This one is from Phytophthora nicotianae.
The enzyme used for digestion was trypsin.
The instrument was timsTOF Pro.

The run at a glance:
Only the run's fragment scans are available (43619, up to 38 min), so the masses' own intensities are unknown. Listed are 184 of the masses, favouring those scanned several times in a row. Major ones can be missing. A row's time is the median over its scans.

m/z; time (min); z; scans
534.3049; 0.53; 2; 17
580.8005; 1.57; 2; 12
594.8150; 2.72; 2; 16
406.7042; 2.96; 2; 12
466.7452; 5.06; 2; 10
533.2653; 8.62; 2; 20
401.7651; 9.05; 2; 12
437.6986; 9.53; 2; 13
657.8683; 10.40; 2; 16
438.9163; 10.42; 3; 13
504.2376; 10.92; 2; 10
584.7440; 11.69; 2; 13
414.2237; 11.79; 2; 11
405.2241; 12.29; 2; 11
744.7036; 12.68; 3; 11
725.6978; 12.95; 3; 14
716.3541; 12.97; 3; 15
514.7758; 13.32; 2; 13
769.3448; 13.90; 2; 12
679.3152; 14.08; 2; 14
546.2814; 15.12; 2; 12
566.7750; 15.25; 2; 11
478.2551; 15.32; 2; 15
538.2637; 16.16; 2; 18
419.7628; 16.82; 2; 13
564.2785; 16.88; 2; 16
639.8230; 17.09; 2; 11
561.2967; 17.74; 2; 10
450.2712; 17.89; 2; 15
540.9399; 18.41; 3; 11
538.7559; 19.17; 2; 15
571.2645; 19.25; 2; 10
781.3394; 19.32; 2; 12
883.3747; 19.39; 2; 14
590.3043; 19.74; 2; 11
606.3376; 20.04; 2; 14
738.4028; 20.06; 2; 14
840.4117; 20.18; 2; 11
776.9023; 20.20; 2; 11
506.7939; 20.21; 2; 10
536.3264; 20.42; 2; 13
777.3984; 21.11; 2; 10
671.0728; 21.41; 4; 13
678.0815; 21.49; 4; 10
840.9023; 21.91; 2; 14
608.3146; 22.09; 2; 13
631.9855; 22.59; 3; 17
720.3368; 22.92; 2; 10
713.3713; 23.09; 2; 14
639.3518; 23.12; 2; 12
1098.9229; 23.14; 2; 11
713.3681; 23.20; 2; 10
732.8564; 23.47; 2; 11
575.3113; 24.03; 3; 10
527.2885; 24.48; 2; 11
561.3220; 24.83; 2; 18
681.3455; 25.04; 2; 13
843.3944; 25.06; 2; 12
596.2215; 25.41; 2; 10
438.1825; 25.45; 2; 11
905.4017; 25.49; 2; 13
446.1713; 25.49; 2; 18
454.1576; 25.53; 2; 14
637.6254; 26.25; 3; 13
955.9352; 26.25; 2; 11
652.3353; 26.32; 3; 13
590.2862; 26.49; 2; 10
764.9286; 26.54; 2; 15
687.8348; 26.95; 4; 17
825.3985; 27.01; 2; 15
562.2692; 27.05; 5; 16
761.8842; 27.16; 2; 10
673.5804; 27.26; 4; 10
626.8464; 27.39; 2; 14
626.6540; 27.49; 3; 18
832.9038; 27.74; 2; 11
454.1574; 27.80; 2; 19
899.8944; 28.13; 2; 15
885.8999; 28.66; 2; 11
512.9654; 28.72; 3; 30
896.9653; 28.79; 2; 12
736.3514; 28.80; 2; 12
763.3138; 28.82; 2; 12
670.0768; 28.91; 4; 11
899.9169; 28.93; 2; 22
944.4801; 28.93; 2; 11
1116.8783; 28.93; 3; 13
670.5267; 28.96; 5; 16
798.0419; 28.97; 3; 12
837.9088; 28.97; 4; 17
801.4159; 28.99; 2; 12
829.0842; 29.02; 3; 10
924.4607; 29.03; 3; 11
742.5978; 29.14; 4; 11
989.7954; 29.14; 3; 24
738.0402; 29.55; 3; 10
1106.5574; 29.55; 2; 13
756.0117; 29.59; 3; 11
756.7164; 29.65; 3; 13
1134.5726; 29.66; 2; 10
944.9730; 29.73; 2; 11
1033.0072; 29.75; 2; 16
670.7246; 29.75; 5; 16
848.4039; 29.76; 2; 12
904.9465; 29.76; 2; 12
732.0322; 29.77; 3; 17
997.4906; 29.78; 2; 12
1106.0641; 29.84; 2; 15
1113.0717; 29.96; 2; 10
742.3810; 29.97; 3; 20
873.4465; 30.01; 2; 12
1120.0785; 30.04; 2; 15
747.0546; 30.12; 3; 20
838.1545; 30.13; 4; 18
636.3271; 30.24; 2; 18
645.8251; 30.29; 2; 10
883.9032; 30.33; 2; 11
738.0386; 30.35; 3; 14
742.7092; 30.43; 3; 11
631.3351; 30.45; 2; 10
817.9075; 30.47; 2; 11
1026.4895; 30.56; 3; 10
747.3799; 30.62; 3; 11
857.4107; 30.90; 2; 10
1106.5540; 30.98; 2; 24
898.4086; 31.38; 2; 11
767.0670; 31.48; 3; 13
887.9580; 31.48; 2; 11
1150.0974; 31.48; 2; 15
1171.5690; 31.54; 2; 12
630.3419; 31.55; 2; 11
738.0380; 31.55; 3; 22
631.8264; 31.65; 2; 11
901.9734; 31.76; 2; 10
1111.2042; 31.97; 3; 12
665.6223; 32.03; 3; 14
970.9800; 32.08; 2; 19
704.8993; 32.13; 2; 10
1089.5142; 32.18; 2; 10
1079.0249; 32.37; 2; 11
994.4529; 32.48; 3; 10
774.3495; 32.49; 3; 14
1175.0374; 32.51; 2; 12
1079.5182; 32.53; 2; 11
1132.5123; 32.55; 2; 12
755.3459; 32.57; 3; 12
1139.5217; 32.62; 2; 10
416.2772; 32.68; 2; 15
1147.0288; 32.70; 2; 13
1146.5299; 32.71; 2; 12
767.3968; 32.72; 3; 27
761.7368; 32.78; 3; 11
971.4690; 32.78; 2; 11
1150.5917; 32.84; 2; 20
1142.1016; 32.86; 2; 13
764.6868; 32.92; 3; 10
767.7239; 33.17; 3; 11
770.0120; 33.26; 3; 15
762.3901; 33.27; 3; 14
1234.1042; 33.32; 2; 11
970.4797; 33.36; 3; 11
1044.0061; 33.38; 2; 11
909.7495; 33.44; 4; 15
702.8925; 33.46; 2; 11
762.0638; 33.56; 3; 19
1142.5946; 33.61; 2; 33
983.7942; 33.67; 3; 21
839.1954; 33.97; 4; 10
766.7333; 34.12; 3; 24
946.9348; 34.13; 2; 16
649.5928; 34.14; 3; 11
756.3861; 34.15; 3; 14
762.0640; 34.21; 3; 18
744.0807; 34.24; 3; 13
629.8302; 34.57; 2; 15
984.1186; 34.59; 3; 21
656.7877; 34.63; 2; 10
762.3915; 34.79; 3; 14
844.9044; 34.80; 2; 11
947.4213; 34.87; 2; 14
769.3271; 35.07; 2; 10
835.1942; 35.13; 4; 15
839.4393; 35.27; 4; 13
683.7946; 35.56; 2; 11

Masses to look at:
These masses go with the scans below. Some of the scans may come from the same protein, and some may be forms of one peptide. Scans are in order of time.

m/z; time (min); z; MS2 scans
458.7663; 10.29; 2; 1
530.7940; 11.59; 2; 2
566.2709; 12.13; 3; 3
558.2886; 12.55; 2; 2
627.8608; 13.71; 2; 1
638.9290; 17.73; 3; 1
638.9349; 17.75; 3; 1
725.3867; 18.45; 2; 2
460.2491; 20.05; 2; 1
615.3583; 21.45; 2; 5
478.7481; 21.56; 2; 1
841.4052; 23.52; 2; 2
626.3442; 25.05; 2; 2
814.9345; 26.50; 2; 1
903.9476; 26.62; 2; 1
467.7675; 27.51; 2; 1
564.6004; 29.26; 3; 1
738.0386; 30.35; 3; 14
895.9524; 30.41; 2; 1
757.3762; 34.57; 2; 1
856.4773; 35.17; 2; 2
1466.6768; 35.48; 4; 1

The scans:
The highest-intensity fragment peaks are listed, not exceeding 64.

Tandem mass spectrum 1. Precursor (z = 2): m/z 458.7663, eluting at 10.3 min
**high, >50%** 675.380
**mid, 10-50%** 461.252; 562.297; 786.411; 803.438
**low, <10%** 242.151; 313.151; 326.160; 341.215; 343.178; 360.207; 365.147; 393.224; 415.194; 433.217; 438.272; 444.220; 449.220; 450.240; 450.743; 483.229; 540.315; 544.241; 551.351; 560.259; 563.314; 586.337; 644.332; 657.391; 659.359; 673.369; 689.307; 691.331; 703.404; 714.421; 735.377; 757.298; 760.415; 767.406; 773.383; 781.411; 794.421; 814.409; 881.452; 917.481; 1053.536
Possible peptides: {"LQITTQGR": "98%"}
Peak identities: 242.151 (b2) | 343.178 (y3-NH3) | 393.224 (y7-H2O++) | 438.272 (b4-H2O) | 444.220 (y4-NH3) | 461.252 (y4) | 562.297 (y5) | 675.380 (y6) | 786.411 (y7-NH3) | 803.438 (y7)

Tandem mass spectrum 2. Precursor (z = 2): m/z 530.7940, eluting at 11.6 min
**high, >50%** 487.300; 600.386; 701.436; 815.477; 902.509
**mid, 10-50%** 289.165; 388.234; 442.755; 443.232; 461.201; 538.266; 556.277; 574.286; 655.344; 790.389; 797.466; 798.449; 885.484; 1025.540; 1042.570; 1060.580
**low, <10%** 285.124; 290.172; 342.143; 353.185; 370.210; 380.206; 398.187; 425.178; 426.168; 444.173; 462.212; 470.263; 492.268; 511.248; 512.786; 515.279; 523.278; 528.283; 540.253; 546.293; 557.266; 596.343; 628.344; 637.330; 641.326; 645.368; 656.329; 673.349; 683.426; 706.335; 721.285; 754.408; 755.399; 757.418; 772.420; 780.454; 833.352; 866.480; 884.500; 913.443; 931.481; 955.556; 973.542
Possible peptides: {"SASNTLVVGGR": "99%"}
Peak identities: 289.165 (y3) | 342.143 (b4-H2O) | 388.234 (y4) | 442.755 (y9-H2O++) | 444.173 (b5-NH3) | 461.201 (b5) | 487.300 (y5) | 546.293 (a6) | 556.277 (b6-H2O) | 557.266 (b6-NH3) | 574.286 (b6) | 600.386 (y6) | 655.344 (b7-H2O) | 656.329 (b7-NH3) | 673.349 (b7) | 683.426 (y7-H2O) | 701.436 (y7) | 754.408 (b8-H2O) | 755.399 (b8-NH3) | 772.420 (b8) | 797.466 (y8-H2O) | 798.449 (y8-NH3) | 815.477 (y8) | 884.500 (y9-H2O) | 885.484 (y9-NH3) | 902.509 (y9) | 973.542 (y10) | 1060.580 (prec)

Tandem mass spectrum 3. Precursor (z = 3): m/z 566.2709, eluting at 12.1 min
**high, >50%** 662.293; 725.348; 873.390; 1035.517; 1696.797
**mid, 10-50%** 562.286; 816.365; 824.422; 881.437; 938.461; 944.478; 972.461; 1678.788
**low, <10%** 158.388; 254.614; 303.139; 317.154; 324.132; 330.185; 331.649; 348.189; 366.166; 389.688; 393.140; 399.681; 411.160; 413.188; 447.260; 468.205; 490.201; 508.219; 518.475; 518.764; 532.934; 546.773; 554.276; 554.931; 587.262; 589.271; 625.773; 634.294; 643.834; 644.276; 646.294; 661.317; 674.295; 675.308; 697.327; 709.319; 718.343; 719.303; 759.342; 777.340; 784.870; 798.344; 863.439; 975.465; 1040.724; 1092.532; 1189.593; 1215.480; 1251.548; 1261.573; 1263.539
Possible peptides: {"GEHSPPGPGGVYDVSNK": "99%"}
Peak identities: 254.614 (b5++) | 303.139 (b6++) | 324.132 (b3) | 330.185 (y3-H2O) | 331.649 (b7++) | 348.189 (y3) | 399.681 (b9-H2O++) | 411.160 (b4) | 447.260 (y4) | 490.201 (b5-H2O) | 508.219 (b5) | 546.773 (y11++) | 562.286 (y5) | 587.262 (b6-H2O) | 625.773 (b13++) | 634.294 (a7) | 643.834 (y13++) | 644.276 (b7-H2O) | 662.293 (b7) | 675.308 (b14++) | 725.348 (y6) | 759.342 (b8) | 798.344 (b9-H2O) | 816.365 (b9) | 824.422 (y7) | 863.439 (y8-H2O) | 873.390 (b10) | 881.437 (y8) | 938.461 (y9) | 972.461 (b11) | 1035.517 (y10) | 1092.532 (y11) | 1189.593 (y12) | 1696.797 (prec)

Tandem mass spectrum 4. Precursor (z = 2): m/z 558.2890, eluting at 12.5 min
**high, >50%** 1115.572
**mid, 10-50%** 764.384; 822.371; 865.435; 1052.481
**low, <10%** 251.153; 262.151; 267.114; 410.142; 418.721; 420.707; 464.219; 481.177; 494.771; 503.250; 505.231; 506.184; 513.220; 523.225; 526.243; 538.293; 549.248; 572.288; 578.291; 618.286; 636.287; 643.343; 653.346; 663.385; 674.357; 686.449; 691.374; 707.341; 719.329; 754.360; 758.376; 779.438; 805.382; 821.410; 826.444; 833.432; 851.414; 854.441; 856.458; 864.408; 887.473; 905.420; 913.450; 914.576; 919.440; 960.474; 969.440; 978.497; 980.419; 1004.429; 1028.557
Possible peptides: {"HLTPEIYDK": "99%"}
Peak identities: 251.153 (b2) | 418.721 (b7-H2O++) | 503.250 (PEIY internal) | 538.293 (y4) | 578.291 (b5) | 663.385 (a6) | 691.374 (b6) | 764.384 (y6) | 826.444 (a7) | 854.441 (b7) | 865.435 (y7) | 978.497 (y8) | 1115.572 (prec)
Probable co-eluting peptide: M[+15.9949]FDAIM[+15.9949]NDK/2 at m/z 558.74, with 481.177 (b4) | 707.341 (y6) | 822.371 (y7) | 969.440 (y8)

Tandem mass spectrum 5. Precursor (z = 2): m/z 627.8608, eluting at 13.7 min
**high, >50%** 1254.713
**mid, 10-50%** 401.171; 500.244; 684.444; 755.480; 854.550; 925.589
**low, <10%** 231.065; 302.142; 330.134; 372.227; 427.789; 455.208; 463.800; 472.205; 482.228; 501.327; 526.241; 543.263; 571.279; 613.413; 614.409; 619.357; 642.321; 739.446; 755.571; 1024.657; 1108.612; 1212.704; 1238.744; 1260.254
Possible peptides: not identified

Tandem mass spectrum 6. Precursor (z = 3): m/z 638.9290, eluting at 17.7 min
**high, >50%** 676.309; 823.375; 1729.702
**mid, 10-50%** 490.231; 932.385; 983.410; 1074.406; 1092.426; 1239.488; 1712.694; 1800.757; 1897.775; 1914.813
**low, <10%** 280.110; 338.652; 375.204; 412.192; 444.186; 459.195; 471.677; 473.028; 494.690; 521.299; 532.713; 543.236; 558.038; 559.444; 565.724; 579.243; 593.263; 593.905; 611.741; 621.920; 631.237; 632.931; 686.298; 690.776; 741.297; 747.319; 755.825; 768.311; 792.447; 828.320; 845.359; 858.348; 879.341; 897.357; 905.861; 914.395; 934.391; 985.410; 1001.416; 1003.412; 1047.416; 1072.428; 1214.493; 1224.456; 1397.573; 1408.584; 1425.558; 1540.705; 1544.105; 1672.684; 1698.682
Possible peptides: {"NAGYHTNSSC[+57.0215]FWDAER": "90%"}
Peak identities: 338.652 (y5++) | 375.204 (y3) | 412.192 (y6++) | 490.231 (y4) | 543.236 (b5) | 579.243 (y9++) | 611.741 (b11-NH3++) | 632.931 (prec-H2O+++) | 676.309 (y5) | 741.297 (b7-NH3) | 823.375 (y6) | 828.320 (b8-NH3) | 845.359 (b8) | 914.395 (b9-H2O) | 932.385 (b9) | 983.410 (y7) | 1074.406 (b10-H2O) | 1092.426 (b10) | 1239.488 (b11) | 1397.573 (a12) | 1425.558 (b12) | 1672.684 (y13) | 1712.694 (y14-NH3) | 1729.702 (y14) | 1800.757 (y15)

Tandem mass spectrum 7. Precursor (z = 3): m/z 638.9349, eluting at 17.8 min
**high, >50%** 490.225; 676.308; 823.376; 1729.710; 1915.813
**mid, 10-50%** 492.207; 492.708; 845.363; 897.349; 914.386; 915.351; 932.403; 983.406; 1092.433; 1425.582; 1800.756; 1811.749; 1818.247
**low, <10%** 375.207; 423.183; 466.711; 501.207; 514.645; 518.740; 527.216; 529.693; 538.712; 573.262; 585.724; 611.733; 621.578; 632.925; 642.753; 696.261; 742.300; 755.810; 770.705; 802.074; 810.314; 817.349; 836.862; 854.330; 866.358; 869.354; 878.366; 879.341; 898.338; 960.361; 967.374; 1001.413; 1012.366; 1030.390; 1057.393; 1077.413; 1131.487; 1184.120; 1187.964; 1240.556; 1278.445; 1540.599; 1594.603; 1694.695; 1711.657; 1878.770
Same precursor as scan 6 and at about the same time. The peaks in common include that scan's b12, y3, y4, y5, y6, y7, y14 and y15.
Possible peptides: {"NAGYHTNSSC[+57.0215]FWDAER": "99%"}
Peak identities: 375.207 (y3) | 423.183 (b8++) | 490.225 (y4) | 492.207 (y7++) | 527.216 (y8-NH3++) | 611.733 (b11-NH3++) | 632.925 (prec-H2O+++) | 676.308 (y5) | 823.376 (y6) | 836.862 (y13++) | 845.363 (b8) | 914.386 (b9-H2O) | 915.351 (b9-NH3) | 932.403 (b9) | 983.406 (y7) | 1092.433 (b10) | 1425.582 (b12) | 1540.599 (b13) | 1594.603 (b14-NH3) | 1729.710 (y14) | 1800.756 (y15)

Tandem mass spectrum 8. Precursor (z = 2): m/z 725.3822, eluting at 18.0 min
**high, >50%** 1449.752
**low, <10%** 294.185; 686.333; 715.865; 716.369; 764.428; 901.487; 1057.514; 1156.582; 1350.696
Possible peptides: {"VSGGFTHGASGVVFK": "90%"}
Peak identities: 294.185 (y2) | 686.333 (b7) | 716.369 (prec-H2O++) | 764.428 (y8) | 901.487 (y9) | 1057.514 (b12) | 1156.582 (b13) | 1350.696 (y14) | 1449.752 (prec)

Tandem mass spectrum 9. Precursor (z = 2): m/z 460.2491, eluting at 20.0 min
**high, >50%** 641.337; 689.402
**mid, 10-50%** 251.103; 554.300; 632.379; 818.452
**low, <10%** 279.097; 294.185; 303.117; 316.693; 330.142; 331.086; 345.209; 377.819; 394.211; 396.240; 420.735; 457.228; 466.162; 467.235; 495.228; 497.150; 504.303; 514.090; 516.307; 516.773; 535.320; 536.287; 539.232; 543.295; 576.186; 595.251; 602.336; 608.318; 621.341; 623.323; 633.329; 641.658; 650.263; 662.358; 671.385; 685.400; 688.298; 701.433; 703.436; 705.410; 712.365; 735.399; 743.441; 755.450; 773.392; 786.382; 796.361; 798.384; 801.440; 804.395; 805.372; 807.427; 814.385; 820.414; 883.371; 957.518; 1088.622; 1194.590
Possible peptides: {"TEGPGALFK": "99%"}
Peak identities: 294.185 (y2) | 316.693 (y6++) | 345.209 (y7++) | 495.228 (b6-H2O) | 535.320 (y5) | 608.318 (b7-H2O) | 632.379 (y6) | 689.402 (y7) | 773.392 (b8) | 818.452 (y8)

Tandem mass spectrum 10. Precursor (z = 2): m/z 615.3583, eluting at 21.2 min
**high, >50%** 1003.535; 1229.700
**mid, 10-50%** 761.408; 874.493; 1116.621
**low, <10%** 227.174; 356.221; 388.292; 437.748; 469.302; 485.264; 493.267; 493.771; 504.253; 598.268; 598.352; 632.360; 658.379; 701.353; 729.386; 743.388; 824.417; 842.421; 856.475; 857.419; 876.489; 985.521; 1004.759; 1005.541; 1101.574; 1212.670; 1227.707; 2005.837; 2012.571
Possible peptides: {"LIELEEDLKK": "99%"}
Peak identities: 227.174 (b2) | 356.221 (b3) | 388.292 (y3) | 437.748 (y7++) | 469.302 (b4) | 485.264 (IELE internal) | 493.267 (y8-H2O++) | 598.352 (b5) | 632.360 (y5) | 743.388 (y6-H2O) | 761.408 (y6) | 824.417 (b7-H2O) | 842.421 (b7) | 856.475 (y7-H2O) | 874.493 (y7) | 985.521 (y8-H2O) | 1003.535 (y8) | 1116.621 (y9) | 1229.700 (prec)

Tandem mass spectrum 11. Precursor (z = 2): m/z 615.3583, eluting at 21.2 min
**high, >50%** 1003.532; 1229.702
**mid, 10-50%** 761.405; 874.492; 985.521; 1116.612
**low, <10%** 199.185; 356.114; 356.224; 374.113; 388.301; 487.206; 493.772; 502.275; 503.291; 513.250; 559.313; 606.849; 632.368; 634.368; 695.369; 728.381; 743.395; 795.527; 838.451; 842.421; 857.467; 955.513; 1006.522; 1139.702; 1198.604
Same precursor as scan 10 and at about the same time. Recurring here: scan 10's b3, b7, y3, y5, y6, y7, y8 and y9.
Possible peptides: {"LIELEEDLKK": "99%"}
Peak identities: 199.185 (a2) | 356.224 (b3) | 388.301 (y3) | 487.206 (LEED internal) | 502.275 (y8++) | 606.849 (prec-NH3++) | 632.368 (y5) | 743.395 (y6-H2O) | 761.405 (y6) | 842.421 (b7) | 857.467 (y7-NH3) | 874.492 (y7) | 955.513 (b8) | 985.521 (y8-H2O) | 1003.532 (y8) | 1116.612 (y9) | 1229.702 (prec)

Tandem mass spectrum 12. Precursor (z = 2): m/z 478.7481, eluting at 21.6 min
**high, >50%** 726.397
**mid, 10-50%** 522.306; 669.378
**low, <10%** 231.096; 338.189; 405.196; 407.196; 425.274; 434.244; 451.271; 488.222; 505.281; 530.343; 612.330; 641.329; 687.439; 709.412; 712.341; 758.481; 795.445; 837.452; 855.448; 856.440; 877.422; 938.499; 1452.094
Possible peptides: {"TEGFALYR": "99%"}
Peak identities: 231.096 (b2) | 338.189 (y2) | 434.244 (y3-NH3) | 451.271 (y3) | 488.222 (b5-H2O) | 505.281 (y4-NH3) | 522.306 (y4) | 669.378 (y5) | 726.397 (y6) | 855.448 (y7)

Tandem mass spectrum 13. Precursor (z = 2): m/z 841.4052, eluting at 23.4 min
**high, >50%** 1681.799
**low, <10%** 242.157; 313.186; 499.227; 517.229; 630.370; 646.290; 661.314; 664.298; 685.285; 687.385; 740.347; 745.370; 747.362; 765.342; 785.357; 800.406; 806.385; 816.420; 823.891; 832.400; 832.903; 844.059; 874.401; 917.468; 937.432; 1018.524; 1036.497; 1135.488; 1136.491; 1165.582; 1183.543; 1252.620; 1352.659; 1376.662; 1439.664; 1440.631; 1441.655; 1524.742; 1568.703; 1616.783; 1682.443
Possible peptides: {"ASN[+0.9840]GVSFTTEGALNANK": "80%"}
Peak identities: 517.229 (b6) | 646.290 (b7-H2O) | 664.298 (b7) | 687.385 (y7) | 765.342 (b8) | 816.420 (y8) | 832.400 (prec-H2O++) | 832.903 (prec-NH3++) | 917.468 (y9) | 1018.524 (y10) | 1165.582 (y11) | 1252.620 (y12) | 1681.799 (prec)

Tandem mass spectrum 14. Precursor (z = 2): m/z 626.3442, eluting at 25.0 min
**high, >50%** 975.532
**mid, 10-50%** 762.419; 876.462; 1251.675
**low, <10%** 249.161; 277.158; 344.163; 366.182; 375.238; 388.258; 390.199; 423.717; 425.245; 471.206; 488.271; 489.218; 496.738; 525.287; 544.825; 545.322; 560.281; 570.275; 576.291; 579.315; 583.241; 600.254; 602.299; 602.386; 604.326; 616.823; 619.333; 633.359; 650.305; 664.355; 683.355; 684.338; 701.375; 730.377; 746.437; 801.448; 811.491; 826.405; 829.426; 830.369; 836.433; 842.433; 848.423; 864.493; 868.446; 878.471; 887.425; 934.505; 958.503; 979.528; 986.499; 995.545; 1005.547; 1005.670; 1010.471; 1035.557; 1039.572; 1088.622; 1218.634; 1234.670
Possible peptides: {"YIVNC[+57.0215]TILQK": "99%"}
Peak identities: 249.161 (a2) | 277.158 (b2) | 388.258 (y3) | 488.271 (y8++) | 489.218 (NC[+57.0215]TI internal) | 602.386 (y5) | 650.305 (b5) | 762.419 (y6) | 876.462 (y7) | 958.503 (y8-NH3) | 975.532 (y8) | 1088.622 (y9)

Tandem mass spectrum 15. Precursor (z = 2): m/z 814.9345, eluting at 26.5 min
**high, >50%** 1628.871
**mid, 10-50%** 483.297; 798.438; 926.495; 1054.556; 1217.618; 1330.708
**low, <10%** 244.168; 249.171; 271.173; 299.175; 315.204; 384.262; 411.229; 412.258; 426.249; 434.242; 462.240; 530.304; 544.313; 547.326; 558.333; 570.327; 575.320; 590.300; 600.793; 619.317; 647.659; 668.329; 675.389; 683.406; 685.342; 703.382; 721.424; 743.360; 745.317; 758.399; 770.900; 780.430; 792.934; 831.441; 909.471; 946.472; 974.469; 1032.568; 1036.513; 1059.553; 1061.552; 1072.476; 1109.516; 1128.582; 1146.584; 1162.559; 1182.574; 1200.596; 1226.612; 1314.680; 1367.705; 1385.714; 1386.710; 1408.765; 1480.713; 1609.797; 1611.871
Possible peptides: {"AGGLIYQQDLSPAAPK": "99%"}
Peak identities: 244.168 (y2) | 299.175 (b4) | 315.204 (y3) | 384.262 (a5) | 412.258 (b5) | 483.297 (y5) | 547.326 (a6) | 570.327 (y6) | 575.320 (b6) | 600.793 (y11-NH3++) | 675.389 (a7) | 683.406 (y7) | 703.382 (b7) | 770.900 (y15-NH3++) | 780.430 (y8-H2O) | 798.438 (y8) | 831.441 (b8) | 909.471 (y9-NH3) | 926.495 (y9) | 946.472 (b9) | 1054.556 (y10) | 1059.553 (b10) | 1128.582 (b11-H2O) | 1146.584 (b11) | 1200.596 (y11-NH3) | 1217.618 (y11) | 1226.612 (b12-NH3) | 1314.680 (b13) | 1330.708 (y12) | 1367.705 (b14-H2O) | 1385.714 (b14) | 1386.710 (b14 isotope) | 1628.871 (prec)

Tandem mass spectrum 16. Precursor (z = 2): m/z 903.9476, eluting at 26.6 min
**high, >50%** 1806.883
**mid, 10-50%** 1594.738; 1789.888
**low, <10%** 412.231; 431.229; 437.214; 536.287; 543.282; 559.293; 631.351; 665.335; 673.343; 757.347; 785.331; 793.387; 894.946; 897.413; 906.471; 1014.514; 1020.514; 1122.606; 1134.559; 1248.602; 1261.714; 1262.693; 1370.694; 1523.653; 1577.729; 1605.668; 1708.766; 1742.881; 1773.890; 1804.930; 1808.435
Possible peptides: {"VIAM[+15.9949]QNGGNIQEVFDR": "99%"}
Peak identities: 431.229 (b4) | 437.214 (y3) | 536.287 (y4) | 559.293 (b5) | 665.335 (y5) | 673.343 (b6) | 793.387 (y6) | 894.946 (prec-H2O++) | 906.471 (y7) | 1014.514 (b10) | 1020.514 (y8) | 1134.559 (y10) | 1248.602 (y11) | 1370.694 (b13) | 1577.729 (y14-NH3) | 1594.738 (y14) | 1806.883 (prec)

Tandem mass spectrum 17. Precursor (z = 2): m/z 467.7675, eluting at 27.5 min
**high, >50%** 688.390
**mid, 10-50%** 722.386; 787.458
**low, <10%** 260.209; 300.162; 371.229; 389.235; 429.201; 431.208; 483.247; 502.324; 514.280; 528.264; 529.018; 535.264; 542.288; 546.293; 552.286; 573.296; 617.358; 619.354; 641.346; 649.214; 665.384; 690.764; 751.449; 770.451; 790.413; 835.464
Possible peptides: {"FVADLELK": "99%"}
Peak identities: 371.229 (y3-H2O) | 429.201 (ADLE internal) | 502.324 (y4) | 546.293 (b5) | 617.358 (y5) | 688.390 (y6) | 787.458 (y7)

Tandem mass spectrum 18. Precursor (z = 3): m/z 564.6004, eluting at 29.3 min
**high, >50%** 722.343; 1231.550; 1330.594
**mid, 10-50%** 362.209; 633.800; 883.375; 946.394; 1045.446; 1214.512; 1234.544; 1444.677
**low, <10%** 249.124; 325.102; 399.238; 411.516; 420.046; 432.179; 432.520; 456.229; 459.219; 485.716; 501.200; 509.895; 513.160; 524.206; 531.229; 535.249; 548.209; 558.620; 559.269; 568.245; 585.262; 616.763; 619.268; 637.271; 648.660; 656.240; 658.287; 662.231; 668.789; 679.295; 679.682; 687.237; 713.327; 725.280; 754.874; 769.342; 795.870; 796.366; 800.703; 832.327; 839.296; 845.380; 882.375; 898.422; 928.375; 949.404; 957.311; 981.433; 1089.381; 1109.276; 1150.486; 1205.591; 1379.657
Possible peptides: {"TFLVWVNEEDHM[+15.9949]R": "98%"}
Peak identities: 249.124 (b2) | 362.209 (b3) | 399.238 (LVW internal) | 459.219 (y3) | 713.327 (y11-H2O++) | 722.343 (y11++) | 795.870 (y12++) | 832.327 (y6) | 882.375 (y7-CH4SO) | 928.375 (y7-H2O) | 1045.446 (y8) | 1214.512 (y9-NH3) | 1330.594 (y10)

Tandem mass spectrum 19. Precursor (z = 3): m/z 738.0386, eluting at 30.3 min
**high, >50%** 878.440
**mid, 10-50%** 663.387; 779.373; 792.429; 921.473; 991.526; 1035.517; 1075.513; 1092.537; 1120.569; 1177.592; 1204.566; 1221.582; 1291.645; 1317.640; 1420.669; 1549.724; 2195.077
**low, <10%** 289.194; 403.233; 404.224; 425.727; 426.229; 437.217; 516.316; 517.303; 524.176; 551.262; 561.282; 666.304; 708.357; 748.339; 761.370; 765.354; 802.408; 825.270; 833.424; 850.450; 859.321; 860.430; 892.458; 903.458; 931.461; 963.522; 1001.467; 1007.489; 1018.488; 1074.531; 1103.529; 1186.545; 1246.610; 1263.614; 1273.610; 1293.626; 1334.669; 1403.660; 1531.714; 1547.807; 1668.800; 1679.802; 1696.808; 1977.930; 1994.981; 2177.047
Possible peptides: no confident match
Several fragments fit a peptide of similar m/z: LGEHNIDVLEGNEQFINAAK/3 at m/z 737.70, with 403.233 (y4) | 437.217 (b4) | 516.316 (y5) | 663.387 (y6) | 779.373 (b7) | 878.440 (b8) | 991.526 (b9) | 1120.569 (b10) | 1177.592 (b11) | 1420.669 (b13)

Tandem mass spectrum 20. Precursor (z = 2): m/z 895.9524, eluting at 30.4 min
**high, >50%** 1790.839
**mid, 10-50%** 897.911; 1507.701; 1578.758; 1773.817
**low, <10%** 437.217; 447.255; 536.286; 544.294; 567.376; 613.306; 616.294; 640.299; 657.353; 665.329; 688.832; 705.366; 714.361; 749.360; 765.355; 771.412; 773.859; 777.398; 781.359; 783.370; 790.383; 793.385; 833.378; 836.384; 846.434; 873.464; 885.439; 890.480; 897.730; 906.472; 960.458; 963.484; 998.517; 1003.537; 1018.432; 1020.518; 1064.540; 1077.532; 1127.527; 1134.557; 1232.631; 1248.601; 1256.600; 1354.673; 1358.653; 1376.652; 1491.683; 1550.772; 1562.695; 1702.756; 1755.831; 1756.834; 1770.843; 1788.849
Against scan 16, this peptide measures about 15.99 Da lighter. Shared peaks include scan 16's y3, y4, y5, y6, y7, y8, y10 and y11. Moved by the same mass: scan 16's b10 to 998.517, y14 to 1578.758.
Possible peptides: {"VIAMQNGGNIQEVFDR": "99%"}
Peak identities: 437.217 (y3) | 536.286 (y4) | 616.294 (y11-NH3++) | 665.329 (y5) | 688.832 (y12++) | 714.361 (b7) | 781.359 (y14-NH3++) | 793.385 (y6) | 885.439 (b9) | 906.472 (y7) | 998.517 (b10) | 1020.518 (y8) | 1077.532 (y9) | 1134.557 (y10) | 1248.601 (y11) | 1354.673 (b13) | 1358.653 (y12-H2O) | 1376.652 (y12) | 1507.701 (y13) | 1578.758 (y14)

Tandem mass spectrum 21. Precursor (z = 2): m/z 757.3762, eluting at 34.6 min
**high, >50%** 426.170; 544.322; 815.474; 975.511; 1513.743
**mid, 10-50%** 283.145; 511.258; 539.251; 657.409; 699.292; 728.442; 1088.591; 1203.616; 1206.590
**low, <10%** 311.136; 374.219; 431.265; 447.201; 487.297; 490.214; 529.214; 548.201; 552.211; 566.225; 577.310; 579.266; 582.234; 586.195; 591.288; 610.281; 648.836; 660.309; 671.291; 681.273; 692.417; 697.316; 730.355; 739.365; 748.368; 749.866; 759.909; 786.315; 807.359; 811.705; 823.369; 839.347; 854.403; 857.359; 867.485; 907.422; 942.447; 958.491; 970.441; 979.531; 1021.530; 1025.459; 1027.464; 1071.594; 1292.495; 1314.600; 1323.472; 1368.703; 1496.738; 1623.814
Possible peptides: {"FYDLC[+57.0215]SALGLQAR": "99%"}
Peak identities: 283.145 (a2) | 311.136 (b2) | 374.219 (y3) | 426.170 (b3) | 487.297 (y4) | 511.258 (a4) | 539.251 (b4) | 544.322 (y5) | 552.211 (YDLC[+57.0215] internal) | 657.409 (y6) | 671.291 (a5) | 681.273 (b5-H2O) | 699.292 (b5) | 728.442 (y7) | 748.368 (prec-H2O++) | 786.315 (b6) | 815.474 (y8) | 839.347 (b7-H2O) | 857.359 (b7) | 942.447 (a8) | 958.491 (y9-NH3) | 970.441 (b8) | 975.511 (y9) | 1027.464 (b9) | 1088.591 (y10) | 1203.616 (y11) | 1513.743 (prec)

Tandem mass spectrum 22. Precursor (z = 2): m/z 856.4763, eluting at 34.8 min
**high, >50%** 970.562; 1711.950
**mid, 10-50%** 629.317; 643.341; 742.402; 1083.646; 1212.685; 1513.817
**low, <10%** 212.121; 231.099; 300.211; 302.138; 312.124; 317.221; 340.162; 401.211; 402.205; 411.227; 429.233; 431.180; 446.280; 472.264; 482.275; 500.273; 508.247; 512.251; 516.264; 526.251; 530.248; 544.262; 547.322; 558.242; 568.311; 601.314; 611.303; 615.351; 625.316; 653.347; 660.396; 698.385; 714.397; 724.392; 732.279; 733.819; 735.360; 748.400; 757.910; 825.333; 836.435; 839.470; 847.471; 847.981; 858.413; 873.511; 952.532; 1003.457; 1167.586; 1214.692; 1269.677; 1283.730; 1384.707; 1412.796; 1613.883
Possible peptides: {"VVTEAELPNVLTEGLK": "99%"}
Peak identities: 231.099 (TE internal) | 302.138 (TEA internal) | 317.221 (y3) | 411.227 (b4-H2O) | 429.233 (b4) | 431.180 (TEAE internal) | 500.273 (b5) | 611.303 (b6-H2O) | 629.317 (b6) | 660.396 (y6) | 724.392 (b7-H2O) | 742.402 (b7) | 748.400 (y14-H2O++) | 847.471 (prec-H2O++) | 873.511 (y8) | 970.562 (y9) | 1083.646 (y10) | 1212.685 (y11) | 1283.730 (y12) | 1513.817 (y14) | 1711.950 (prec)

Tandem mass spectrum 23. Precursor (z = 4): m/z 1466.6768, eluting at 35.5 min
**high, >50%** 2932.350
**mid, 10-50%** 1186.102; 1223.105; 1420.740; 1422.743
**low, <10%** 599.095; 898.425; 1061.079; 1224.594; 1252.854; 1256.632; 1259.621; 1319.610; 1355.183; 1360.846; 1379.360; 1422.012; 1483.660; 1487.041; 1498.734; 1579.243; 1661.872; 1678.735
Possible peptides: unassigned

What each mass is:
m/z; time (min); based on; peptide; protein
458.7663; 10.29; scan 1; LQITTQGR; Voltage-dependent anion-selective channel protein (W2MP03)
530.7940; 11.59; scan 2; SASNTLVVGGR; Voltage-dependent anion-selective channel protein (W2MP03)
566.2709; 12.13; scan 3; GEHSPPGPGGVYDVSNK; Creatine kinase (W2LGV0)
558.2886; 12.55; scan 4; HLTPEIYDK; Creatine kinase (W2LGV0)
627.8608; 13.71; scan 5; unknown; -
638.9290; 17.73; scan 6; NAGYHTNSSC[+57.0215]FWDAER; Dynein light chain Tctex-type 1 (A0A0W8DEW3)
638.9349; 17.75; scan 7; NAGYHTNSSC[+57.0215]FWDAER; Dynein light chain Tctex-type 1 (A0A0W8DEW3)
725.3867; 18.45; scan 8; VSGGFTHGASGVVFK; Voltage-dependent anion-selective channel protein (W2MP03)
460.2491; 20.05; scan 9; TEGPGALFK; Mitochondrial carrier protein (W2LM33)
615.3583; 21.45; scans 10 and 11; LIELEEDLKK; Creatine kinase (W2LGV0)
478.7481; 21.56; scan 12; TEGFALYR; Mitochondrial carrier protein (W2LM33)
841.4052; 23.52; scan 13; ASN[+0.9840]GVSFTTEGALNANK (uncertain); Voltage-dependent anion-selective channel protein (W2MP03), if the peptide is right
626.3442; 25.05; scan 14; YIVNC[+57.0215]TILQK; Dynein light chain Tctex-type 1 (A0A0W8DEW3)
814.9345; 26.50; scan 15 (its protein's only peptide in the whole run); AGGLIYQQDLSPAAPK; Trafficking protein particle complex subunit (W2KMG5) (rests on one peptide)
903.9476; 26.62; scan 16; VIAM[+15.9949]QNGGNIQEVFDR; Creatine kinase (W2LGV0)
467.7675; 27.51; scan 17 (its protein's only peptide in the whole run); FVADLELK; DUF1682 domain-containing protein (W2LH54) (rests on one peptide)
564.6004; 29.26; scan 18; TFLVWVNEEDHM[+15.9949]R; Creatine kinase (W2LGV0)
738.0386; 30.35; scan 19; unknown; -
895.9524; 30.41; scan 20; VIAMQNGGNIQEVFDR; Creatine kinase (W2LGV0)
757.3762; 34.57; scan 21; FYDLC[+57.0215]SALGLQAR; Creatine kinase (W2LGV0)
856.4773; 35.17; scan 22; VVTEAELPNVLTEGLK; Voltage-dependent anion-selective channel protein (W2MP03)
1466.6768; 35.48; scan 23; unknown; -

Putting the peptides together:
- Scans 1, 2, 8 and 22: 4 peptides of Voltage-dependent anion-selective channel protein (L914_15470, W2MP03). These scans cover residues 54-68, 70-93 and 214-224 of its 282 residues. Scan 13 may belong here too.
- Scans 3, 4, 10, 11, 16, 18, 20 and 21: 6 peptides of Creatine kinase (L917_05879, W2LGV0). These scans cover residues 118-126, 304-332, 389-401, 405-421 and 442-451 of its 464 residues.
- Scans 6, 7 and 14: 2 peptides of Dynein light chain Tctex-type 1 (AM588_10006605, A0A0W8DEW3). These scans cover residues 77-86 and 88-103 of its 138 residues.
- Scans 9 and 12: 2 peptides of Mitochondrial carrier protein (L917_04482, W2LM33). These scans cover residues 170-177 and 264-272 of its 304 residues.